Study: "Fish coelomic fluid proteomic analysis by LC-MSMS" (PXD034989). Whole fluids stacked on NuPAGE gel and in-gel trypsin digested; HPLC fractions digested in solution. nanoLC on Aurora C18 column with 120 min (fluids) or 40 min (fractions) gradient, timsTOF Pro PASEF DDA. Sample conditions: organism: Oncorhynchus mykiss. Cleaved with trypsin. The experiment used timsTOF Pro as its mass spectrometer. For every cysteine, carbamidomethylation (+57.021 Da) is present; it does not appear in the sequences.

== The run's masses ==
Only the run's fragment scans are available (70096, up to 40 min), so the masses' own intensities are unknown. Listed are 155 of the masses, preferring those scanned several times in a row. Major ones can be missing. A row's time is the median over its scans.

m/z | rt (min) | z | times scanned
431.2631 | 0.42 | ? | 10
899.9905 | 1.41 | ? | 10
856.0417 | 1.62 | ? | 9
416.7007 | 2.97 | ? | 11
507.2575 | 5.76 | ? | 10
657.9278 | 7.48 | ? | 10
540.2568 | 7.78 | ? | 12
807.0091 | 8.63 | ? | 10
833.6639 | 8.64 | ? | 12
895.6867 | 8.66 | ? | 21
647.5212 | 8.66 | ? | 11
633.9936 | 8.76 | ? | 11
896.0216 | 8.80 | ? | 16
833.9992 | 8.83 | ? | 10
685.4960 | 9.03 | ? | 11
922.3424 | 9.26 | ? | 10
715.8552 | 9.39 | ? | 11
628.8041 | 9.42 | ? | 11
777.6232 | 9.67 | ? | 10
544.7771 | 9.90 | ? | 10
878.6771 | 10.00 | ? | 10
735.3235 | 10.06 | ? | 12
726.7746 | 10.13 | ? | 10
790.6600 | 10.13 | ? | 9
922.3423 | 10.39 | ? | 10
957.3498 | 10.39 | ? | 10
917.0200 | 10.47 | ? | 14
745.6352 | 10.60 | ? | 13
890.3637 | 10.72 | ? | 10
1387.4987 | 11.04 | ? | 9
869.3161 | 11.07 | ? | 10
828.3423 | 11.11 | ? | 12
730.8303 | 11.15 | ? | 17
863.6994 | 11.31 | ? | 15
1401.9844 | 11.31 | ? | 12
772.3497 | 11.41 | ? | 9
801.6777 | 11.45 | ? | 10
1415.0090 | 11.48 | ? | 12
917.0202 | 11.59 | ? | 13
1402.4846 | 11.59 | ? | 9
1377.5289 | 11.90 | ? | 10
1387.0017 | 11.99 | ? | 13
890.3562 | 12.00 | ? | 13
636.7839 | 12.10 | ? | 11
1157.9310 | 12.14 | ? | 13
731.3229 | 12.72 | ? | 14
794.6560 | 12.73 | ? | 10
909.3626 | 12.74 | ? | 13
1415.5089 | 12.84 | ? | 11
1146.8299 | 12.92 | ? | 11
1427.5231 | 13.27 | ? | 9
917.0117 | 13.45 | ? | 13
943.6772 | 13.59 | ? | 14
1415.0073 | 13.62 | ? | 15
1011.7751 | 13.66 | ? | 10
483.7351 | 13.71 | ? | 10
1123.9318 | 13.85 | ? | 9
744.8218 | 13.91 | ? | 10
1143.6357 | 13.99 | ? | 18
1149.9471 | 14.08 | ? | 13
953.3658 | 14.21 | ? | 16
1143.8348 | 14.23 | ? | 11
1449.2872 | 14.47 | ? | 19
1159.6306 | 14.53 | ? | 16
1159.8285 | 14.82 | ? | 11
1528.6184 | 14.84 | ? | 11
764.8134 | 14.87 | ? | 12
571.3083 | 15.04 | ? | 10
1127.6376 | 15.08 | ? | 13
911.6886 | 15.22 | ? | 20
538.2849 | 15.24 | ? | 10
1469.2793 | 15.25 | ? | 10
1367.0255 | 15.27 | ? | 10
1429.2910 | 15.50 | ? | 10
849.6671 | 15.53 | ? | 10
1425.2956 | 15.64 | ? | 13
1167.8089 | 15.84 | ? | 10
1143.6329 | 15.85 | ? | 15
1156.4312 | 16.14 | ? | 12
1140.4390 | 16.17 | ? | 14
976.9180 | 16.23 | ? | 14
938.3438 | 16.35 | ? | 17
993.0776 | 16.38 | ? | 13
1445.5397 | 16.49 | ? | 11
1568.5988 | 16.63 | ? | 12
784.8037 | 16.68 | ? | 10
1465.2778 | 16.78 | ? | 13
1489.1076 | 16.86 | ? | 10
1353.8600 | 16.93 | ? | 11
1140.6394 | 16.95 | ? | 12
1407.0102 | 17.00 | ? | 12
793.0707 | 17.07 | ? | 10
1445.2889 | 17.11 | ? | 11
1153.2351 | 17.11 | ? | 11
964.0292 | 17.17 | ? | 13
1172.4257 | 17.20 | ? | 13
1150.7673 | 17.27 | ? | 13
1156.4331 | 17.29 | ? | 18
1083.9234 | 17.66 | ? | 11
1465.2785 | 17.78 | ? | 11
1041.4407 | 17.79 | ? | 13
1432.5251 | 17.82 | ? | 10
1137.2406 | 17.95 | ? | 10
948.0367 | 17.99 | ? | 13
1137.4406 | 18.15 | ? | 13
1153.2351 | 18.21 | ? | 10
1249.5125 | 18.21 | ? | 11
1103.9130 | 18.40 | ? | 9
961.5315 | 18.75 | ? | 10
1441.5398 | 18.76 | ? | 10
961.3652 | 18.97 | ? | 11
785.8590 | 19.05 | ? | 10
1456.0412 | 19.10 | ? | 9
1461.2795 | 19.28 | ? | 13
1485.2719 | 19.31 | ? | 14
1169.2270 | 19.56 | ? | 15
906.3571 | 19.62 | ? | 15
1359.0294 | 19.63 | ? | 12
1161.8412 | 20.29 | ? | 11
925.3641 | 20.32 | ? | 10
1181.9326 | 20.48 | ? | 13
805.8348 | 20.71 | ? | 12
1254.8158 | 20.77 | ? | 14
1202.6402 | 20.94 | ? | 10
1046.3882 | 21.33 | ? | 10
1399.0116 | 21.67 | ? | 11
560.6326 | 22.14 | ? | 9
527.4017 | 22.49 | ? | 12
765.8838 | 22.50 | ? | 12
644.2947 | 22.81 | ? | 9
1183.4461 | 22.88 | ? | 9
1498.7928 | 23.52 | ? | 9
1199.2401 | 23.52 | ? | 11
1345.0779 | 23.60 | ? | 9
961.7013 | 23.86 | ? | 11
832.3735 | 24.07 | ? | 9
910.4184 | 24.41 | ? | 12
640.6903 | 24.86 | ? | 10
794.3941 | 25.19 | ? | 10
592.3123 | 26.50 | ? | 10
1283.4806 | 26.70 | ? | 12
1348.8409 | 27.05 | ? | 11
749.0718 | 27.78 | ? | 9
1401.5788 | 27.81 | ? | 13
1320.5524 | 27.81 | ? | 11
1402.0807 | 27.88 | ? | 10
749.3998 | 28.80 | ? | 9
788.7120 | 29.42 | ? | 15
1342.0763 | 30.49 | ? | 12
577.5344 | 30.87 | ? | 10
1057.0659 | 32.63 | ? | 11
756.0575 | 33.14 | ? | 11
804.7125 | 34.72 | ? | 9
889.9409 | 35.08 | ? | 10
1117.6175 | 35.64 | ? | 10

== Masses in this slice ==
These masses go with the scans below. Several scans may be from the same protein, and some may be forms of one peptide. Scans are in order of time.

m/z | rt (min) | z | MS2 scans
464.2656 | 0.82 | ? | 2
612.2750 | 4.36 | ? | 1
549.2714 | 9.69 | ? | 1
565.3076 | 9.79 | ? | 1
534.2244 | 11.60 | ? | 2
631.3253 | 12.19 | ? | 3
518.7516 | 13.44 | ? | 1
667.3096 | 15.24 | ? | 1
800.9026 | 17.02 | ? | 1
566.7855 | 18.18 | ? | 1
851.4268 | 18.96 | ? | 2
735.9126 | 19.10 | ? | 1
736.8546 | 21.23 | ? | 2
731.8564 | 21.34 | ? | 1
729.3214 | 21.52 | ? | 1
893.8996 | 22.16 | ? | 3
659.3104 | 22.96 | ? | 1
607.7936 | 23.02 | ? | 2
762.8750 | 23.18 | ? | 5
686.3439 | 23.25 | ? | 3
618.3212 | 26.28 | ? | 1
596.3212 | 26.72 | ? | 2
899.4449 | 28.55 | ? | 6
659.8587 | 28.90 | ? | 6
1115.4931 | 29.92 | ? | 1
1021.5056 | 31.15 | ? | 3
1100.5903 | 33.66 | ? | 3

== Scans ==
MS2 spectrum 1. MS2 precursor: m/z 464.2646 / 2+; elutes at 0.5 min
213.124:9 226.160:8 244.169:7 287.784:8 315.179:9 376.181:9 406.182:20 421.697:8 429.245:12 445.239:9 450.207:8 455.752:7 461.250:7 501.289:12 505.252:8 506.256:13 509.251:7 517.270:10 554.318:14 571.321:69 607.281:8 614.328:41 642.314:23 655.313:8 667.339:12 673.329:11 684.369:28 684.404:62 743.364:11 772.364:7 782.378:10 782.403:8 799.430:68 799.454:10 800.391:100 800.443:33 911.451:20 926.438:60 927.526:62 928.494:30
Suggested sequence: KDIAAGQPK (99%)
Source protein: C1q domain-containing protein (A0A8L0DQ54, Oncorhynchus mykiss)
Peak labels:
213.124 9 unassigned
226.160 8 unassigned
244.169 7 y2
287.784 8 unassigned
315.179 9 unassigned
376.181 9 unassigned
406.182 20 unassigned
421.697 8 unassigned
429.245 12 y4
445.239 9 unassigned
450.207 8 unassigned
455.752 7 prec-NH3^2
461.250 7 unassigned
501.289 12 unassigned
505.252 8 unassigned
506.256 13 unassigned
509.251 7 unassigned
517.270 10 unassigned
554.318 14 unassigned
571.321 69 y6
607.281 8 unassigned
614.328 41 unassigned
642.314 23 unassigned
655.313 8 unassigned
667.339 12 b7-NH3
673.329 11 unassigned
684.369 28 b7
684.404 62 y7
743.364 11 unassigned
772.364 7 unassigned
782.378 10 unassigned
782.403 8 y8-NH3
799.430 68 y8
799.454 10 unassigned
800.391 100 unassigned
800.443 33 unassigned
911.451 20 unassigned
926.438 60 unassigned
927.526 62 prec
928.494 30 unassigned

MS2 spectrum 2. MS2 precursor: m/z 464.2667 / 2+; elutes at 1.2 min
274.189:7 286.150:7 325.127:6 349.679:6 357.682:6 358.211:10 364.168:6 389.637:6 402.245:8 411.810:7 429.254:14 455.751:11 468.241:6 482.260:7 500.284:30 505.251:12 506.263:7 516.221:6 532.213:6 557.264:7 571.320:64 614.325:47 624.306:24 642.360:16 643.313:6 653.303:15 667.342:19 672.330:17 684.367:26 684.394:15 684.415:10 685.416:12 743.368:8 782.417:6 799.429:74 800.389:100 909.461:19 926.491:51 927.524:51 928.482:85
Same precursor as scan 1. Shared peaks include scan 1's b7, y4, y6, y7 and y8.
Suggested sequence: KDIAAGQPK (99%)
Source protein: C1q domain-containing protein (A0A8L0DQ54, Oncorhynchus mykiss)
Peak labels:
274.189 7 unassigned
286.150 7 unassigned
325.127 6 unassigned
349.679 6 unassigned
357.682 6 unassigned
358.211 10 unassigned
364.168 6 unassigned
389.637 6 unassigned
402.245 8 unassigned
411.810 7 unassigned
429.254 14 y4
455.751 11 prec-NH3^2
468.241 6 unassigned
482.260 7 b5-NH3
500.284 30 y5
505.251 12 unassigned
506.263 7 unassigned
516.221 6 unassigned
532.213 6 unassigned
557.264 7 unassigned
571.320 64 y6
614.325 47 unassigned
624.306 24 unassigned
642.360 16 unassigned
643.313 6 unassigned
653.303 15 unassigned
667.342 19 b7-NH3
672.330 17 unassigned
684.367 26 b7
684.394 15 y7
684.415 10 unassigned
685.416 12 unassigned
743.368 8 unassigned
782.417 6 y8-NH3
799.429 74 y8
800.389 100 unassigned
909.461 19 unassigned
926.491 51 unassigned
927.524 51 prec
928.482 85 unassigned

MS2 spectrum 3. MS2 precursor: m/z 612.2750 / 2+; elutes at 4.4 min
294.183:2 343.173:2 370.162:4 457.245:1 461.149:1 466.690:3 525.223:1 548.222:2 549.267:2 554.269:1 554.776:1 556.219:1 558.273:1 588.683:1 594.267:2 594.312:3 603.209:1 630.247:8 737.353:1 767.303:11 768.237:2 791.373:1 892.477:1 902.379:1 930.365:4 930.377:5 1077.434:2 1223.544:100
Suggested sequence: RDNEDHYFK (98%)
Source protein: C3/C5 convertase (cfb, A0A8C7RYX2, Oncorhynchus mykiss)
Peak labels:
294.183 2 y2
343.173 2 unassigned
370.162 4 unassigned
457.245 1 y3
461.149 1 unassigned
466.690 3 unassigned
525.223 1 y8-H2O^2
548.222 2 unassigned
549.267 2 unassigned
554.269 1 unassigned
554.776 1 unassigned
556.219 1 unassigned
558.273 1 unassigned
588.683 1 unassigned
594.267 2 unassigned
594.312 3 y4
603.209 1 unassigned
630.247 8 b5
737.353 1 unassigned
767.303 11 b6
768.237 2 unassigned
791.373 1 unassigned
892.477 1 unassigned
902.379 1 a7
930.365 4 b7
930.377 5 unassigned
1077.434 2 b8
1223.544 100 prec

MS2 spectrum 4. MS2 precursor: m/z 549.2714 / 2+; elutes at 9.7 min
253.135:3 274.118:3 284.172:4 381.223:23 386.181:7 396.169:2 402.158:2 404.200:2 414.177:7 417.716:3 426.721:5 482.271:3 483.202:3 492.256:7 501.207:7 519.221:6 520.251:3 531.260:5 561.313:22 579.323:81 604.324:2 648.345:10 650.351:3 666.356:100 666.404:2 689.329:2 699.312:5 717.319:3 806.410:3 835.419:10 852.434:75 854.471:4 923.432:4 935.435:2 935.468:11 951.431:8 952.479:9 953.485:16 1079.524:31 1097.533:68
Suggested sequence: SGTWSPTPHK (99%)
Source protein: C3/C5 convertase (cfb, A0A8C7RYX2, Oncorhynchus mykiss)
Peak labels:
253.135 3 unassigned
274.118 3 int(WS)
284.172 4 y2
381.223 23 y3
386.181 7 unassigned
396.169 2 unassigned
402.158 2 unassigned
404.200 2 unassigned
414.177 7 b4-H2O
417.716 3 y7-H2O^2
426.721 5 y7^2
482.271 3 y4
483.202 3 unassigned
492.256 7 unassigned
501.207 7 b5-H2O
519.221 6 b5
520.251 3 unassigned
531.260 5 unassigned
561.313 22 y5-H2O
579.323 81 y5
604.324 2 unassigned
648.345 10 y6-H2O
650.351 3 unassigned
666.356 100 y6
666.404 2 unassigned
689.329 2 a7
699.312 5 b7-H2O
717.319 3 b7
806.410 3 unassigned
835.419 10 unassigned
852.434 75 y7
854.471 4 unassigned
923.432 4 a9
935.435 2 unassigned
935.468 11 y8-H2O
951.431 8 b9
952.479 9 unassigned
953.485 16 y8
1079.524 31 unassigned
1097.533 68 prec

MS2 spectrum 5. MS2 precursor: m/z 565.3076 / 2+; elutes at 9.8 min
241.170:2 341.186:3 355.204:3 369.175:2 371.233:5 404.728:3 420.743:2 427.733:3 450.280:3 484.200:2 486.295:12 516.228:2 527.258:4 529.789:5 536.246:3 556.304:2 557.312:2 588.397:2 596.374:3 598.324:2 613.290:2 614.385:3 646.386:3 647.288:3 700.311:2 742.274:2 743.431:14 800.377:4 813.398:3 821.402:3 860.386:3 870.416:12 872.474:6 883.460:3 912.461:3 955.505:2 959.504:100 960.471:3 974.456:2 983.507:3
Suggested sequence: AVSEEKPEIK (99%)
Source protein: Insulin-like growth factor binding protein 7 (A0A8K9UI09, Oncorhynchus mykiss)
Peak labels:
241.170 2 unassigned
341.186 3 unassigned
355.204 3 unassigned
369.175 2 b4-H2O
371.233 5 y3-H2O
404.728 3 unassigned
420.743 2 unassigned
427.733 3 y7-H2O^2
450.280 3 unassigned
484.200 2 unassigned
486.295 12 y4
516.228 2 b5
527.258 4 unassigned
529.789 5 y9^2
536.246 3 unassigned
556.304 2 prec-H2O^2
557.312 2 unassigned
588.397 2 unassigned
596.374 3 y5-H2O
598.324 2 unassigned
613.290 2 unassigned
614.385 3 y5
646.386 3 unassigned
647.288 3 unassigned
700.311 2 unassigned
742.274 2 unassigned
743.431 14 y6
800.377 4 unassigned
813.398 3 unassigned
821.402 3 unassigned
860.386 3 unassigned
870.416 12 b8
872.474 6 y7
883.460 3 unassigned
912.461 3 unassigned
955.505 2 a9
959.504 100 y8
960.471 3 unassigned
974.456 2 unassigned
983.507 3 b9

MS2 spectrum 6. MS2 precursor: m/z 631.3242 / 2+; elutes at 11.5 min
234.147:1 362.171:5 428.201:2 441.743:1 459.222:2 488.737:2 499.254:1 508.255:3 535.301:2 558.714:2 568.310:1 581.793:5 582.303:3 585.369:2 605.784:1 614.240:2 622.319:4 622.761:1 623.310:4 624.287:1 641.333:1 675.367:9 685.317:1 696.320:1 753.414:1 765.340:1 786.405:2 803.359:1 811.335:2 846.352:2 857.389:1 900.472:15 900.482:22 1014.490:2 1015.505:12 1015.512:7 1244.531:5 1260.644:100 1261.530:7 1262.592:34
Suggested sequence: VFDPQTDKPSK (99%)
Source protein: Actin-related protein 2/3 complex subunit 3 (A0A8C7RWC1, Oncorhynchus mykiss)
Peak labels:
234.147 1 y2
362.171 5 b3
428.201 2 unassigned
441.743 1 y8-H2O^2
459.222 2 b4
488.737 2 unassigned
499.254 1 y9-H2O^2
508.255 3 y9^2
535.301 2 unassigned
558.714 2 unassigned
568.310 1 unassigned
581.793 5 y10^2
582.303 3 unassigned
585.369 2 unassigned
605.784 1 unassigned
614.240 2 unassigned
622.319 4 prec-H2O^2
622.761 1 unassigned
623.310 4 unassigned
624.287 1 unassigned
641.333 1 unassigned
675.367 9 y6
685.317 1 unassigned
696.320 1 unassigned
753.414 1 unassigned
765.340 1 unassigned
786.405 2 y7-NH3
803.359 1 b7
811.335 2 unassigned
846.352 2 unassigned
857.389 1 unassigned
900.472 15 unassigned
900.482 22 y8
1014.490 2 unassigned
1015.505 12 y9
1015.512 7 unassigned
1244.531 5 unassigned
1260.644 100 unassigned
1261.530 7 unassigned
1262.592 34 unassigned

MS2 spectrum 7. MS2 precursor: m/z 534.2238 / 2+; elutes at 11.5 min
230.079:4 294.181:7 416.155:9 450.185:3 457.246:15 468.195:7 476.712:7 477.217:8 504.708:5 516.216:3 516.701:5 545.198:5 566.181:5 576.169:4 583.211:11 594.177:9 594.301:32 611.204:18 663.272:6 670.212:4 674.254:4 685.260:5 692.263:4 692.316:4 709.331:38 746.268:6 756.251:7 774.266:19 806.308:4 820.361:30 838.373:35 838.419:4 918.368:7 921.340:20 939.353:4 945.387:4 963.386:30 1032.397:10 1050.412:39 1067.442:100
Relative to scan 3, the neutral mass is about 156.10 Da lighter. Shared peaks include that scan's y2, y3 and y4. Moved by the same mass: that scan's b6 to 611.204 (b5 here), b7 to 774.266 (b6 here), b8 to 921.340 (b7 here).
Suggested sequence: DNEDHYFK (99%)
Source protein: C3/C5 convertase (cfb, A0A8C7RYX2, Oncorhynchus mykiss)
Peak labels:
230.079 4 b2
294.181 7 y2
416.155 9 int(DHY)
450.185 3 unassigned
457.246 15 y3
468.195 7 y7-NH3^2
476.712 7 y7^2
477.217 8 y7^2 M+1
504.708 5 unassigned
516.216 3 unassigned
516.701 5 unassigned
545.198 5 int(EDHY)
566.181 5 unassigned
576.169 4 unassigned
583.211 11 a5
594.177 9 b5-NH3
594.301 32 y4
611.204 18 b5
663.272 6 unassigned
670.212 4 unassigned
674.254 4 unassigned
685.260 5 unassigned
692.263 4 unassigned
692.316 4 unassigned
709.331 38 y5
746.268 6 unassigned
756.251 7 b6-H2O
774.266 19 b6
806.308 4 unassigned
820.361 30 y6-H2O
838.373 35 y6
838.419 4 unassigned
918.368 7 unassigned
921.340 20 b7
939.353 4 unassigned
945.387 4 unassigned
963.386 30 unassigned
1032.397 10 unassigned
1050.412 39 unassigned
1067.442 100 prec

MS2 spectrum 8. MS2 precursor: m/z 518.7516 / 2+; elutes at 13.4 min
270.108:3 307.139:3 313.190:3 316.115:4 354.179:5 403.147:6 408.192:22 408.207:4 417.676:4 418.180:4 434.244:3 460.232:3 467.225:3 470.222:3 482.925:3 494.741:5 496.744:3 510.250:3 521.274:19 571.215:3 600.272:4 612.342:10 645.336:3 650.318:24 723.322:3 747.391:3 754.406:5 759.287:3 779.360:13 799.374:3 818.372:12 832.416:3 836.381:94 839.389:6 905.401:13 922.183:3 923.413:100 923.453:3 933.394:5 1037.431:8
Suggested sequence: LSGEEITCK (99%)
Source protein: C3/C5 convertase (cfb, A0A8C7RYX2, Oncorhynchus mykiss)
Peak labels:
270.108 3 unassigned
307.139 3 unassigned
313.190 3 unassigned
316.115 4 int(GEE)
354.179 5 unassigned
403.147 6 int(SGEE)
408.192 22 y3
408.207 4 unassigned
417.676 4 unassigned
418.180 4 unassigned
434.244 3 unassigned
460.232 3 unassigned
467.225 3 unassigned
470.222 3 unassigned
482.925 3 unassigned
494.741 5 unassigned
496.744 3 unassigned
510.250 3 unassigned
521.274 19 y4
571.215 3 unassigned
600.272 4 unassigned
612.342 10 unassigned
645.336 3 unassigned
650.318 24 y5
723.322 3 unassigned
747.391 3 unassigned
754.406 5 unassigned
759.287 3 unassigned
779.360 13 y6
799.374 3 unassigned
818.372 12 y7-H2O
832.416 3 unassigned
836.381 94 y7
839.389 6 unassigned
905.401 13 y8-H2O
922.183 3 unassigned
923.413 100 y8
923.453 3 unassigned
933.394 5 unassigned
1037.431 8 unassigned

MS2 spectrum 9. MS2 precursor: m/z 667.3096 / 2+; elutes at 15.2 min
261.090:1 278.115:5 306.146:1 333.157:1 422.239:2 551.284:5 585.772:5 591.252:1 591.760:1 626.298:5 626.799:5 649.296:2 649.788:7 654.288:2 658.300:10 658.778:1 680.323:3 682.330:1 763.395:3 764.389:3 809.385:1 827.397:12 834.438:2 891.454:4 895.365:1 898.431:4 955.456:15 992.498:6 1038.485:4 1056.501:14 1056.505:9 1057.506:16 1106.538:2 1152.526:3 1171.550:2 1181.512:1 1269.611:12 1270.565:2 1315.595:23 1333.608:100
Suggested sequence: YNTGAFEEM(ox)KK (99%)
Source protein: Coagulation factor IX (f9b, A0A8K9WUL4, Oncorhynchus mykiss)
Peak labels:
261.090 1 b2-NH3
278.115 5 b2
306.146 1 unassigned
333.157 1 unassigned
422.239 2 y3
551.284 5 y4
585.772 5 y10^2
591.252 1 unassigned
591.760 1 unassigned
626.298 5 unassigned
626.799 5 unassigned
649.296 2 unassigned
649.788 7 unassigned
654.288 2 b6
658.300 10 prec-H2O^2
658.778 1 unassigned
680.323 3 y5
682.330 1 unassigned
763.395 3 y6-CH4SO
764.389 3 unassigned
809.385 1 y6-H2O
827.397 12 y6
834.438 2 y7-CH4SO
891.454 4 y8-CH4SO
895.365 1 unassigned
898.431 4 y7
955.456 15 y8
992.498 6 y9-CH4SO
1038.485 4 y9-H2O
1056.501 14 unassigned
1056.505 9 y9
1057.506 16 unassigned
1106.538 2 unassigned
1152.526 3 y10-H2O
1171.550 2 unassigned
1181.512 1 unassigned
1269.611 12 unassigned
1270.565 2 unassigned
1315.595 23 unassigned
1333.608 100 prec

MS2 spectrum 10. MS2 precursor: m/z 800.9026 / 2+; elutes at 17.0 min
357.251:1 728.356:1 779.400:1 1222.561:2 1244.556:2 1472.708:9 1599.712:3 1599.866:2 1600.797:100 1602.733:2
Suggested sequence: KHLGDDTQDYAPLK (60%)
Source protein: C3/C5 convertase (cfb, A0A8C7RYX2, Oncorhynchus mykiss), if the peptide is right
Peak labels:
357.251 1 y3
728.356 1 unassigned
779.400 1 unassigned
1222.561 2 y11
1244.556 2 b11
1472.708 9 y13
1599.712 3 unassigned
1599.866 2 unassigned
1600.797 100 prec
1602.733 2 unassigned

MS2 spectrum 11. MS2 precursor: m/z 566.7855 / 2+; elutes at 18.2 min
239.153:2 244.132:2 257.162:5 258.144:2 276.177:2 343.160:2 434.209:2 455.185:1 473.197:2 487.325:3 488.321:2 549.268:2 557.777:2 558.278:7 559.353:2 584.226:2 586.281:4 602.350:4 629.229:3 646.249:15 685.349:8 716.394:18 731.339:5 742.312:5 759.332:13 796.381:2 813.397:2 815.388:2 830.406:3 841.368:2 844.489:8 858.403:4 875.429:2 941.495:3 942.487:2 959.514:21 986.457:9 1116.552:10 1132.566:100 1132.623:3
Suggested sequence: (ac)-MDKNDLVQK (99%)
Source protein: 14-3-3 protein beta/alpha-2 (Q6UFZ8, Oncorhynchus mykiss)
Peak labels:
239.153 2 unassigned
244.132 2 unassigned
257.162 5 y2-H2O
258.144 2 y2-NH3
276.177 2 unassigned
343.160 2 int(NDL)
434.209 2 unassigned
455.185 1 unassigned
473.197 2 int(DKND)
487.325 3 y4
488.321 2 unassigned
549.268 2 unassigned
557.777 2 prec-H2O^2
558.278 7 prec-NH3^2
559.353 2 unassigned
584.226 2 unassigned
586.281 4 unassigned
602.350 4 y5
629.229 3 b5-NH3
646.249 15 b5
685.349 8 unassigned
716.394 18 y6
731.339 5 a6
742.312 5 b6-NH3
759.332 13 b6
796.381 2 unassigned
813.397 2 unassigned
815.388 2 unassigned
830.406 3 a7
841.368 2 b7-NH3
844.489 8 y7
858.403 4 b7
875.429 2 unassigned
941.495 3 y8-H2O
942.487 2 y8-NH3
959.514 21 y8
986.457 9 b8
1116.552 10 unassigned
1132.566 100 prec
1132.623 3 unassigned

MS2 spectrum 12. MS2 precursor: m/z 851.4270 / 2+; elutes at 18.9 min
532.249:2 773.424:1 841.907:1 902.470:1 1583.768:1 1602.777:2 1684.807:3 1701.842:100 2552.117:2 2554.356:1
Suggested sequence: VSENQLEELKNNER (90%)
Source protein: C1q domain-containing protein (LOC110520680, A0A8C7VLQ5, Oncorhynchus mykiss)
Peak labels:
532.249 2 y4
773.424 1 y6
841.907 1 unassigned
902.470 1 y7
1583.768 1 unassigned
1602.777 2 y13
1684.807 3 unassigned
1701.842 100 prec
2552.117 2 unassigned
2554.356 1 unassigned

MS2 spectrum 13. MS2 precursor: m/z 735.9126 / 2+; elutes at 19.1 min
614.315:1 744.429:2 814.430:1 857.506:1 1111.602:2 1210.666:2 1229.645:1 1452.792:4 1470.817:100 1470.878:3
Suggested sequence: KLEQDISPTVVNK (85%) / NLEKEISPTVVNK (5%)
The evidence is split between these peptides.
Source protein: Serpin domain-containing protein (A0A8C7VM66, Oncorhynchus mykiss)
Peak labels (first sequence):
614.315 1 b5
744.429 2 y7
814.430 1 b7
857.506 1 y8
1111.602 2 b10
1210.666 2 b11
1229.645 1 y11
1452.792 4 unassigned
1470.817 100 prec
1470.878 3 unassigned

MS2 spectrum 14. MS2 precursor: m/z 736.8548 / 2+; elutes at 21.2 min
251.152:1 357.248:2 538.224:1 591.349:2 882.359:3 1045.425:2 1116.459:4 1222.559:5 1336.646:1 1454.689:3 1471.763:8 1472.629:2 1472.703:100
Suggested sequence: HLGDDTQDYAPLK (90%)
Source protein: C3/C5 convertase (cfb, A0A8C7RYX2, Oncorhynchus mykiss)
Peak labels:
251.152 1 b2
357.248 2 y3
538.224 1 b5
591.349 2 y5
882.359 3 b8
1045.425 2 b9
1116.459 4 b10
1222.559 5 y11
1336.646 1 unassigned
1454.689 3 unassigned
1471.763 8 unassigned
1472.629 2 unassigned
1472.703 100 prec

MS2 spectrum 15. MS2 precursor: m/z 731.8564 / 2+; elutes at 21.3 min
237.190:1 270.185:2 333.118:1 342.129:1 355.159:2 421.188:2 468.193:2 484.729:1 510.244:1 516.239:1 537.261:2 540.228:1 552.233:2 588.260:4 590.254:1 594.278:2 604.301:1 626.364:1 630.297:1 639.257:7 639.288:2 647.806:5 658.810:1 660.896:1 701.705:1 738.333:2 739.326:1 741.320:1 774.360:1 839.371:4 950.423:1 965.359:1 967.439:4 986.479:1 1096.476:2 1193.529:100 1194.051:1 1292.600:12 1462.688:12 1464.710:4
Suggested sequence: AVVPEQTVSMNCK (99%)
Source protein: Ig-like domain-containing protein (GSONMT00023182001, A0A060Z9A9, Oncorhynchus mykiss)
Peak labels:
237.190 1 unassigned
270.185 2 b3
333.118 1 unassigned
342.129 1 unassigned
355.159 2 int(PEQ)
421.188 2 y3
468.193 2 unassigned
484.729 1 unassigned
510.244 1 unassigned
516.239 1 unassigned
537.261 2 unassigned
540.228 1 y9-NH3^2
552.233 2 y4
588.260 4 y10-H2O^2
590.254 1 unassigned
594.278 2 unassigned
604.301 1 unassigned
626.364 1 unassigned
630.297 1 unassigned
639.257 7 y5
639.288 2 unassigned
647.806 5 unassigned
658.810 1 unassigned
660.896 1 unassigned
701.705 1 unassigned
738.333 2 y6
739.326 1 unassigned
741.320 1 unassigned
774.360 1 unassigned
839.371 4 y7
950.423 1 y8-NH3
965.359 1 unassigned
967.439 4 y8
986.479 1 unassigned
1096.476 2 y9
1193.529 100 y10
1194.051 1 unassigned
1292.600 12 y11
1462.688 12 unassigned
1464.710 4 unassigned

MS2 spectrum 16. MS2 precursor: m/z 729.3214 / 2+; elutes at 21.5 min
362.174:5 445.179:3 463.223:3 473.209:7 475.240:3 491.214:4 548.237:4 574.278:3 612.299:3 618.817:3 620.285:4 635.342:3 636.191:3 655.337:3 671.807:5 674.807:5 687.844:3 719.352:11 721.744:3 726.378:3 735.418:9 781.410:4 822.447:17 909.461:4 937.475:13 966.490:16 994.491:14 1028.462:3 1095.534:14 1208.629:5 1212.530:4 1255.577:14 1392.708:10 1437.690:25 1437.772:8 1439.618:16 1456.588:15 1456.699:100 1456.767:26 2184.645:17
Suggested sequence: DSCTGDSGGAYVLR (99%)
Source protein: trypsin (GSONMT00029541001, A0A061A8T0, Oncorhynchus mykiss)
Peak labels:
362.174 5 unassigned
445.179 3 unassigned
463.223 3 unassigned
473.209 7 unassigned
475.240 3 unassigned
491.214 4 unassigned
548.237 4 unassigned
574.278 3 unassigned
612.299 3 unassigned
618.817 3 unassigned
620.285 4 unassigned
635.342 3 unassigned
636.191 3 b6
655.337 3 unassigned
671.807 5 y13^2
674.807 5 unassigned
687.844 3 unassigned
719.352 11 unassigned
721.744 3 unassigned
726.378 3 unassigned
735.418 9 y7
781.410 4 unassigned
822.447 17 y8
909.461 4 unassigned
937.475 13 y9
966.490 16 unassigned
994.491 14 y10
1028.462 3 unassigned
1095.534 14 y11
1208.629 5 unassigned
1212.530 4 unassigned
1255.577 14 y12
1392.708 10 unassigned
1437.690 25 unassigned
1437.772 8 unassigned
1439.618 16 unassigned
1456.588 15 unassigned
1456.699 100 unassigned
1456.767 26 unassigned
2184.645 17 unassigned

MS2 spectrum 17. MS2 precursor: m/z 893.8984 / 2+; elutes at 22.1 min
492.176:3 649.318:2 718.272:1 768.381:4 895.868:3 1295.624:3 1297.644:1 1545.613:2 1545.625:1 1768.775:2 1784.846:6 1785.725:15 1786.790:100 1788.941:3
Suggested sequence: TTCEPEGPFPCGHLGK (60%)
Source protein: Coagulation factor IX (f9b, A0A8K9WUL4, Oncorhynchus mykiss), if the peptide is right
Peak labels:
492.176 3 b4
649.318 2 unassigned
718.272 1 b6
768.381 4 y7
895.868 3 unassigned
1295.624 3 y12
1297.644 1 unassigned
1545.613 2 unassigned
1545.625 1 unassigned
1768.775 2 unassigned
1784.846 6 unassigned
1785.725 15 unassigned
1786.790 100 prec
1788.941 3 unassigned

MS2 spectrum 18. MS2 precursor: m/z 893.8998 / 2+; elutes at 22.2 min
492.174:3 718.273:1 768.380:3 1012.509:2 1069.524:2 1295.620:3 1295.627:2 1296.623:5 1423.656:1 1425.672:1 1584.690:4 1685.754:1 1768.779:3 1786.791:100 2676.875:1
Suggested sequence: TTCEPEGPFPCGHLGK (90%)
Source protein: Coagulation factor IX (f9b, A0A8K9WUL4, Oncorhynchus mykiss)
Peak labels:
492.174 3 b4
718.273 1 b6
768.380 3 y7
1012.509 2 y9
1069.524 2 y10
1295.620 3 y12
1295.627 2 unassigned
1296.623 5 y12 M+1
1423.656 1 unassigned
1425.672 1 unassigned
1584.690 4 y14
1685.754 1 y15
1768.779 3 unassigned
1786.791 100 prec
2676.875 1 unassigned

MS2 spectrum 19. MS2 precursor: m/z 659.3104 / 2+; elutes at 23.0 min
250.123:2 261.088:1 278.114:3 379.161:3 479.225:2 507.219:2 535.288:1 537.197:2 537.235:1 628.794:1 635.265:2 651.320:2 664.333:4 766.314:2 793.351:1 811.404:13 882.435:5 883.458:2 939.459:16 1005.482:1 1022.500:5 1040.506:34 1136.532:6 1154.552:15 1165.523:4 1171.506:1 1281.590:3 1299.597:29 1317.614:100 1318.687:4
Against scan 9, the neutral mass is about 16.00 Da lighter. The peaks in common include scan 9's b2. Moved by the same mass: that scan's y4 to 535.288, y5 to 664.333, y6 to 811.404, y7 to 882.435, y8 to 939.459.
Suggested sequence: YNTGAFEEMKK (99%)
Source protein: Coagulation factor IX (f9b, A0A8K9WUL4, Oncorhynchus mykiss)
Peak labels:
250.123 2 unassigned
261.088 1 b2-NH3
278.114 3 b2
379.161 3 b3
479.225 2 a5
507.219 2 b5
535.288 1 y4
537.197 2 int(FEEM)
537.235 1 unassigned
628.794 1 unassigned
635.265 2 unassigned
651.320 2 unassigned
664.333 4 y5
766.314 2 unassigned
793.351 1 unassigned
811.404 13 y6
882.435 5 y7
883.458 2 unassigned
939.459 16 y8
1005.482 1 unassigned
1022.500 5 y9-H2O
1040.506 34 y9
1136.532 6 y10-H2O
1154.552 15 y10
1165.523 4 unassigned
1171.506 1 b10
1281.590 3 unassigned
1299.597 29 unassigned
1317.614 100 prec
1318.687 4 unassigned

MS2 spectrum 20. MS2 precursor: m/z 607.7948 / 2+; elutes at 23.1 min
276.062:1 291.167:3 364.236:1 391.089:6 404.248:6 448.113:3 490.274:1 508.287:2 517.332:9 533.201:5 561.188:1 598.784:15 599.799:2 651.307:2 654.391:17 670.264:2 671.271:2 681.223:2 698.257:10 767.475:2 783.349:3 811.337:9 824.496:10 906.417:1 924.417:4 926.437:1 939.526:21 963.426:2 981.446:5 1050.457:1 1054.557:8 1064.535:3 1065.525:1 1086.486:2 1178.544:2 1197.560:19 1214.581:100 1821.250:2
Suggested sequence: CDDGLHLLGSK (99%)
Source protein: C3/C5 convertase (cfb, A0A8C7RYX2, Oncorhynchus mykiss)
Peak labels:
276.062 1 b2
291.167 3 y3
364.236 1 int(LHL)
391.089 6 b3
404.248 6 y4
448.113 3 b4
490.274 1 unassigned
508.287 2 unassigned
517.332 9 y5
533.201 5 a5
561.188 1 b5
598.784 15 prec-H2O^2
599.799 2 unassigned
651.307 2 unassigned
654.391 17 y6
670.264 2 unassigned
671.271 2 unassigned
681.223 2 unassigned
698.257 10 b6
767.475 2 y7
783.349 3 unassigned
811.337 9 b7
824.496 10 y8
906.417 1 b8-H2O
924.417 4 b8
926.437 1 unassigned
939.526 21 y9
963.426 2 b9-H2O
981.446 5 b9
1050.457 1 b10-H2O
1054.557 8 y10
1064.535 3 unassigned
1065.525 1 unassigned
1086.486 2 unassigned
1178.544 2 unassigned
1197.560 19 unassigned
1214.581 100 prec
1821.250 2 unassigned

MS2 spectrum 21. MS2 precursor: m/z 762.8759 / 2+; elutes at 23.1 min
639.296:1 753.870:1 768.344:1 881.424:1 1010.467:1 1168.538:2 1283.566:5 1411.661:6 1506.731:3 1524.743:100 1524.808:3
Suggested sequence: LKDGTELEETFDK (99%)
Source protein: C3/C5 convertase (cfb, A0A8C7RYX2, Oncorhynchus mykiss)
Peak labels:
639.296 1 y5
753.870 1 prec-H2O^2
768.344 1 y6
881.424 1 y7
1010.467 1 y8
1168.538 2 y10
1283.566 5 y11
1411.661 6 y12
1506.731 3 unassigned
1524.743 100 prec
1524.808 3 unassigned

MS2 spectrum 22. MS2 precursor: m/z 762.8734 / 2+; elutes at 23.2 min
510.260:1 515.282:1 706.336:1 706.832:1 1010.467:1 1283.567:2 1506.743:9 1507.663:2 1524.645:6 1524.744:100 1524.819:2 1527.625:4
Suggested sequence: LKDGTELEETFDK (90%)
Source protein: C3/C5 convertase (cfb, A0A8C7RYX2, Oncorhynchus mykiss)
Peak labels:
510.260 1 y4
515.282 1 b5
706.336 1 y12^2
706.832 1 y12^2 M+1
1010.467 1 y8
1283.567 2 y11
1506.743 9 unassigned
1507.663 2 unassigned
1524.645 6 unassigned
1524.744 100 prec
1524.819 2 unassigned
1527.625 4 unassigned

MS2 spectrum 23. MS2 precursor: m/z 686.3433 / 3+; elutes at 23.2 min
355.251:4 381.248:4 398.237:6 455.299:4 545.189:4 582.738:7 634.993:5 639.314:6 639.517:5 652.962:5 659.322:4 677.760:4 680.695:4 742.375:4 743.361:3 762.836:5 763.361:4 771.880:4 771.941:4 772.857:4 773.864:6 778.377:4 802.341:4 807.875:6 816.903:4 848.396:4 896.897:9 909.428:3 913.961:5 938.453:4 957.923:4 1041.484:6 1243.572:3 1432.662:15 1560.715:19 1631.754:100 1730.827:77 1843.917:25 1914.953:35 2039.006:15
Suggested sequence: AAALVAQDYLNGQHTHGYK (99%)
Source protein: Cystatin fetuin-A-type domain-containing protein (ahsg2, A0A8C7RPL3, Oncorhynchus mykiss)
Peak labels:
355.251 4 unassigned
381.248 4 unassigned
398.237 6 unassigned
455.299 4 unassigned
545.189 4 unassigned
582.738 7 unassigned
634.993 5 unassigned
639.314 6 unassigned
639.517 5 unassigned
652.962 5 unassigned
659.322 4 y11^2
677.760 4 unassigned
680.695 4 unassigned
742.375 4 y6
743.361 3 unassigned
762.836 5 unassigned
763.361 4 unassigned
771.880 4 unassigned
771.941 4 unassigned
772.857 4 unassigned
773.864 6 unassigned
778.377 4 unassigned
802.341 4 unassigned
807.875 6 y14-NH3^2
816.903 4 unassigned
848.396 4 unassigned
896.897 9 unassigned
909.428 3 y8-H2O
913.961 5 y16-NH3^2
938.453 4 unassigned
957.923 4 unassigned
1041.484 6 y9
1243.572 3 unassigned
1432.662 15 y12
1560.715 19 y13
1631.754 100 y14
1730.827 77 y15
1843.917 25 y16
1914.953 35 y17
2039.006 15 unassigned

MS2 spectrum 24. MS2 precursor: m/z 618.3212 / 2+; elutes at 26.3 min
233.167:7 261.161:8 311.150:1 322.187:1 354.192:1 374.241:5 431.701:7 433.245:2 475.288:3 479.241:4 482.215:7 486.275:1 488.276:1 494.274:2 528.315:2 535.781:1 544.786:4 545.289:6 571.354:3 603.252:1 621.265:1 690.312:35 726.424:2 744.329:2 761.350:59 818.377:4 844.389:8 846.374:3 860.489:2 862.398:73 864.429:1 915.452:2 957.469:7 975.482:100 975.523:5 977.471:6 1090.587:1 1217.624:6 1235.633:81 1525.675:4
Suggested sequence: FILTAAHCFR (99%)
Source protein: C3/C5 convertase (cfb, A0A8C7RYX2, Oncorhynchus mykiss)
Peak labels:
233.167 7 a2
261.161 8 b2
311.150 1 unassigned
322.187 1 y2
354.192 1 unassigned
374.241 5 b3
431.701 7 y7^2
433.245 2 unassigned
475.288 3 b4
479.241 4 y8-H2O^2
482.215 7 y3
486.275 1 unassigned
488.276 1 unassigned
494.274 2 unassigned
528.315 2 b5-H2O
535.781 1 y9-H2O^2
544.786 4 y9^2
545.289 6 unassigned
571.354 3 unassigned
603.252 1 unassigned
621.265 1 unassigned
690.312 35 y5
726.424 2 unassigned
744.329 2 y6-NH3
761.350 59 y6
818.377 4 unassigned
844.389 8 y7-H2O
846.374 3 unassigned
860.489 2 unassigned
862.398 73 y7
864.429 1 unassigned
915.452 2 unassigned
957.469 7 y8-H2O
975.482 100 y8
975.523 5 unassigned
977.471 6 unassigned
1090.587 1 unassigned
1217.624 6 unassigned
1235.633 81 prec
1525.675 4 unassigned

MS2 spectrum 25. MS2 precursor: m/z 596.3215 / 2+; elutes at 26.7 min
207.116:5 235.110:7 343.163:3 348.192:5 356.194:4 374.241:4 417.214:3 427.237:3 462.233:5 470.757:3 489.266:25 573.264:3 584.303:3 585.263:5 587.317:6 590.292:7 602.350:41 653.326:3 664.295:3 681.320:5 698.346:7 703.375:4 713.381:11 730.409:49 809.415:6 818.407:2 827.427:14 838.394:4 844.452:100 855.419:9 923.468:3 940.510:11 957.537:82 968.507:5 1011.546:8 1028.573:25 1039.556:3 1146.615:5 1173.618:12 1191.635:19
Suggested sequence: YALNQIDNIK (99%)
Source protein: Cystatin fetuin-A-type domain-containing protein (ahsg2, A0A8C7RPL3, Oncorhynchus mykiss)
Peak labels:
207.116 5 a2
235.110 7 b2
343.163 3 int(IDN)
348.192 5 b3
356.194 4 int(LNQ)
374.241 4 y3
417.214 3 unassigned
427.237 3 unassigned
462.233 5 b4
470.757 3 y8-NH3^2
489.266 25 y4
573.264 3 b5-NH3
584.303 3 unassigned
585.263 5 unassigned
587.317 6 prec-H2O^2
590.292 7 b5
602.350 41 y5
653.326 3 unassigned
664.295 3 unassigned
681.320 5 unassigned
698.346 7 unassigned
703.375 4 b6
713.381 11 y6-NH3
730.409 49 y6
809.415 6 unassigned
818.407 2 b7
827.427 14 y7-NH3
838.394 4 unassigned
844.452 100 y7
855.419 9 unassigned
923.468 3 unassigned
940.510 11 y8-NH3
957.537 82 y8
968.507 5 unassigned
1011.546 8 y9-NH3
1028.573 25 y9
1039.556 3 unassigned
1146.615 5 unassigned
1173.618 12 unassigned
1191.635 19 prec

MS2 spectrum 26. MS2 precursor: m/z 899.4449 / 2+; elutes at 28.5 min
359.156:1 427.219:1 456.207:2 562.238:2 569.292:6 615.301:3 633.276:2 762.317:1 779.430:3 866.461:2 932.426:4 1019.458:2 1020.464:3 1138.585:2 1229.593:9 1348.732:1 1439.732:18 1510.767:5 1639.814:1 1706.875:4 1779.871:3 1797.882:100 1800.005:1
Suggested sequence: DNTTGSWLGSAATFLTR (60%)
Source protein: Armadillo repeat-containing protein 1 (LOC106571055, A0A1S3M7M2, Salmo salar), if the peptide is right
Peak labels:
359.156 1 unassigned
427.219 1 unassigned
456.207 2 unassigned
562.238 2 unassigned
569.292 6 unassigned
615.301 3 unassigned
633.276 2 unassigned
762.317 1 b7
779.430 3 unassigned
866.461 2 unassigned
932.426 4 b9
1019.458 2 b10
1020.464 3 unassigned
1138.585 2 unassigned
1229.593 9 unassigned
1348.732 1 y13-H2O
1439.732 18 unassigned
1510.767 5 unassigned
1639.814 1 unassigned
1706.875 4 unassigned
1779.871 3 unassigned
1797.882 100 unassigned
1800.005 1 unassigned

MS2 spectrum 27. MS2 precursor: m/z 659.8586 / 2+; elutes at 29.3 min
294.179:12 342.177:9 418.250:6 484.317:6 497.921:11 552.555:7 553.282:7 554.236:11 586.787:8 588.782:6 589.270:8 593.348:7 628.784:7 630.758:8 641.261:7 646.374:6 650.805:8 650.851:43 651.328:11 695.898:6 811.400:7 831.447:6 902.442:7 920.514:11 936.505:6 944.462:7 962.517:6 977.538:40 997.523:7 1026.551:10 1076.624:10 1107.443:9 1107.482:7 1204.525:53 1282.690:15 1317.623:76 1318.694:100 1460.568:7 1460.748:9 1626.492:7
Suggested sequence: QNVGTNLNLAFK (90%)
Source protein: C3/C5 convertase (cfb, A0A8C7RYX2, Oncorhynchus mykiss)
Peak labels:
294.179 12 y2
342.177 9 b3
418.250 6 unassigned
484.317 6 unassigned
497.921 11 unassigned
552.555 7 unassigned
553.282 7 unassigned
554.236 11 unassigned
586.787 8 unassigned
588.782 6 unassigned
589.270 8 unassigned
593.348 7 unassigned
628.784 7 unassigned
630.758 8 unassigned
641.261 7 unassigned
646.374 6 unassigned
650.805 8 unassigned
650.851 43 prec-H2O^2
651.328 11 unassigned
695.898 6 unassigned
811.400 7 unassigned
831.447 6 unassigned
902.442 7 unassigned
920.514 11 y8
936.505 6 b9-H2O
944.462 7 unassigned
962.517 6 unassigned
977.538 40 y9
997.523 7 unassigned
1026.551 10 unassigned
1076.624 10 y10
1107.443 9 unassigned
1107.482 7 unassigned
1204.525 53 unassigned
1282.690 15 unassigned
1317.623 76 unassigned
1318.694 100 unassigned
1460.568 7 unassigned
1460.748 9 unassigned
1626.492 7 unassigned

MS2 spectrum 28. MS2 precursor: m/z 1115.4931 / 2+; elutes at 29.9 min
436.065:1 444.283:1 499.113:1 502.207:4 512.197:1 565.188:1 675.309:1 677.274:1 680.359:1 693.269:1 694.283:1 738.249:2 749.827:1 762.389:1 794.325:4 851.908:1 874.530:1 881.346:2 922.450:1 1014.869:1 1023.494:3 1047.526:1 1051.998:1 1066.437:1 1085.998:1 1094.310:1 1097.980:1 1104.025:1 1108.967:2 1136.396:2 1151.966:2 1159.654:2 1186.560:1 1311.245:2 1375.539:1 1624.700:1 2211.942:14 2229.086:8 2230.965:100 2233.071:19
Suggested sequence: EEEAAYTSYYTEADYPVTK (90%)
Source protein: Zona pellucida sperm-binding protein 4 (A0A8C7SP65, Oncorhynchus mykiss)
Peak labels:
436.065 1 unassigned
444.283 1 y4
499.113 1 unassigned
502.207 4 unassigned
512.197 1 b5-H2O
565.188 1 unassigned
675.309 1 y11^2
677.274 1 unassigned
680.359 1 unassigned
693.269 1 b6
694.283 1 unassigned
738.249 2 unassigned
749.827 1 unassigned
762.389 1 unassigned
794.325 4 b7
851.908 1 unassigned
874.530 1 unassigned
881.346 2 b8
922.450 1 y8
1014.869 1 unassigned
1023.494 3 y9
1047.526 1 unassigned
1051.998 1 unassigned
1066.437 1 unassigned
1085.998 1 unassigned
1094.310 1 unassigned
1097.980 1 unassigned
1104.025 1 unassigned
1108.967 2 unassigned
1136.396 2 unassigned
1151.966 2 unassigned
1159.654 2 unassigned
1186.560 1 y10
1311.245 2 unassigned
1375.539 1 unassigned
1624.700 1 unassigned
2211.942 14 unassigned
2229.086 8 unassigned
2230.965 100 unassigned
2233.071 19 unassigned

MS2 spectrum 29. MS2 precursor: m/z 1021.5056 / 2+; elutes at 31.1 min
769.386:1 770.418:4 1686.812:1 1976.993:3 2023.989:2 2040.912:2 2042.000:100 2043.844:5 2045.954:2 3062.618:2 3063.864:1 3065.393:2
Suggested sequence: GLGQGGALDM(ox)ENIPLEFHK (60%)
Source protein: Serpin domain-containing protein (A0A8C7VM66, Oncorhynchus mykiss), if the peptide is right
Peak labels:
769.386 1 b9
770.418 4 y6
1686.812 1 y15
1976.993 3 unassigned
2023.989 2 unassigned
2040.912 2 unassigned
2042.000 100 prec
2043.844 5 unassigned
2045.954 2 unassigned
3062.618 2 unassigned
3063.864 1 unassigned
3065.393 2 unassigned

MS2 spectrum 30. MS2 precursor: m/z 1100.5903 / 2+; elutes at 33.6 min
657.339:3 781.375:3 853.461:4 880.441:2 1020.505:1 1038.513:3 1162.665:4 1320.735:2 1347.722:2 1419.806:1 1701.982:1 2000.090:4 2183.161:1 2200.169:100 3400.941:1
Suggested sequence: EAPDSPAIVSAPLVPVPVCPGK (90%)
Source protein: Cystatin fetuin-A-type domain-containing protein (ahsg2, A0A8C7RPL3, Oncorhynchus mykiss)
Peak labels:
657.339 3 y6
781.375 3 b8
853.461 4 y8
880.441 2 b9
1020.505 1 b11-H2O
1038.513 3 b11
1162.665 4 y11
1320.735 2 y13
1347.722 2 b14
1419.806 1 y14
1701.982 1 unassigned
2000.090 4 y20
2183.161 1 unassigned
2200.169 100 prec
3400.941 1 unassigned

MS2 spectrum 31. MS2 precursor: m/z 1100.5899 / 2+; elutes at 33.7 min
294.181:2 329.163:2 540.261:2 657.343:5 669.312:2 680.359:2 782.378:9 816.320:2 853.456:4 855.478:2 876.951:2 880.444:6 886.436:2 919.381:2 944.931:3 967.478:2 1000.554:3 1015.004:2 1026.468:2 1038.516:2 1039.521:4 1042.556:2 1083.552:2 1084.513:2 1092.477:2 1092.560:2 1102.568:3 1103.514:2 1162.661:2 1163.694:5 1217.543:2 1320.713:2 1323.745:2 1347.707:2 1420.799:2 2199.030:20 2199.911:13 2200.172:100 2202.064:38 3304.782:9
The same precursor as scan 30 and at about the same time. Recurring here: scan 30's b9, b11, b14, y6, y8 and y11.
Suggested sequence: EAPDSPAIVSAPLVPVPVCPGK (90%)
Source protein: Cystatin fetuin-A-type domain-containing protein (ahsg2, A0A8C7RPL3, Oncorhynchus mykiss)
Peak labels:
294.181 2 unassigned
329.163 2 unassigned
540.261 2 unassigned
657.343 5 y6
669.312 2 unassigned
680.359 2 unassigned
782.378 9 unassigned
816.320 2 unassigned
853.456 4 y8
855.478 2 unassigned
876.951 2 unassigned
880.444 6 b9
886.436 2 unassigned
919.381 2 unassigned
944.931 3 unassigned
967.478 2 b10
1000.554 3 y20^2
1015.004 2 unassigned
1026.468 2 unassigned
1038.516 2 b11
1039.521 4 unassigned
1042.556 2 unassigned
1083.552 2 unassigned
1084.513 2 unassigned
1092.477 2 unassigned
1092.560 2 unassigned
1102.568 3 unassigned
1103.514 2 unassigned
1162.661 2 y11
1163.694 5 unassigned
1217.543 2 unassigned
1320.713 2 unassigned
1323.745 2 unassigned
1347.707 2 b14
1420.799 2 unassigned
2199.030 20 unassigned
2199.911 13 unassigned
2200.172 100 prec
2202.064 38 unassigned
3304.782 9 unassigned

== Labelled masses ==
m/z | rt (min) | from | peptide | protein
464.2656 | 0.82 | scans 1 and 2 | KDIAAGQPK | C1q domain-containing protein (A0A8L0DQ54)
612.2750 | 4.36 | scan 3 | RDNEDHYFK | cfb
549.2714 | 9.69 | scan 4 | SGTWSPTPHK | cfb
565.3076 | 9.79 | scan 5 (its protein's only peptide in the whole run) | AVSEEKPEIK | Insulin-like growth factor binding protein 7 (A0A8K9UI09) (rests on one peptide)
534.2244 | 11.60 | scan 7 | DNEDHYFK | cfb
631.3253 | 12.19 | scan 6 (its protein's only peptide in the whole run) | VFDPQTDKPSK | Actin-related protein 2/3 complex subunit 3 (A0A8C7RWC1) (rests on one peptide)
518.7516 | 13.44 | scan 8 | LSGEEITCK | cfb
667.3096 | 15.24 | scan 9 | YNTGAFEEM(ox)KK | f9b
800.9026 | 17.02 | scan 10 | KHLGDDTQDYAPLK (uncertain) | cfb, if the peptide is right
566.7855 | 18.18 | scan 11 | (ac)-MDKNDLVQK | 14-3-3 protein beta/alpha-2 (Q6UFZ8)
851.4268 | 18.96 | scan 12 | VSENQLEELKNNER | C1q domain-containing protein (A0A8C7VLQ5)
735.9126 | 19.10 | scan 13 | KLEQDISPTVVNK | Serpin domain-containing protein (A0A8C7VM66)
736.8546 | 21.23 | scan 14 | HLGDDTQDYAPLK | cfb
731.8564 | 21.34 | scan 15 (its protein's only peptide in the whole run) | AVVPEQTVSMNCK | Ig-like domain-containing protein (A0A060Z9A9) (rests on one peptide)
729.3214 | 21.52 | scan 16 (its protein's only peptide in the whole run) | DSCTGDSGGAYVLR | trypsin (A0A061A8T0) (rests on one peptide)
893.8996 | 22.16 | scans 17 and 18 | TTCEPEGPFPCGHLGK | f9b
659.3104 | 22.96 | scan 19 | YNTGAFEEMKK | f9b
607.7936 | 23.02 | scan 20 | CDDGLHLLGSK | cfb
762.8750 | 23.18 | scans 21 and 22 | LKDGTELEETFDK | cfb
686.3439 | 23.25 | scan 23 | AAALVAQDYLNGQHTHGYK | ahsg2
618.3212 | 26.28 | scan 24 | FILTAAHCFR | cfb
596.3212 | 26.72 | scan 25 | YALNQIDNIK | ahsg2
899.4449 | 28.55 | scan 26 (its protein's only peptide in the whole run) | DNTTGSWLGSAATFLTR (uncertain) | Armadillo repeat-containing protein 1 (A0A1S3M7M2), if the peptide is right (rests on one peptide)
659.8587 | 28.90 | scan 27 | QNVGTNLNLAFK | cfb
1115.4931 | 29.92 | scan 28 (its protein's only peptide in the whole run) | EEEAAYTSYYTEADYPVTK | Zona pellucida sperm-binding protein 4 (A0A8C7SP65) (rests on one peptide)
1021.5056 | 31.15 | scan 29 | GLGQGGALDM(ox)ENIPLEFHK (uncertain) | Serpin domain-containing protein (A0A8C7VM66), if the peptide is right
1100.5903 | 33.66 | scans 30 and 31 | EAPDSPAIVSAPLVPVPVCPGK | ahsg2

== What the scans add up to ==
- Scans 3, 4, 7, 8, 14, 20, 21, 22, 24 and 27: 9 peptides of C3/C5 convertase (cfb, A0A8C7RYX2, Oncorhynchus mykiss). These scans cover residues 75-84, 186-196, 343-354, 438-459, 515-524, 603-611 and 756-768 of its 772 residues. Scan 10 may belong here too.
- Scans 9, 18 and 19: 2 peptides of Coagulation factor IX (f9b, A0A8K9WUL4, Oncorhynchus mykiss). These scans cover residues 42-52 and 164-179 of its 522 residues. Scan 17 may belong here too.
- Scans 23, 25, 30 and 31: 3 peptides of Cystatin fetuin-A-type domain-containing protein (ahsg2, A0A8C7RPL3, Oncorhynchus mykiss). These scans cover residues 38-66 and 349-370 of its 374 residues.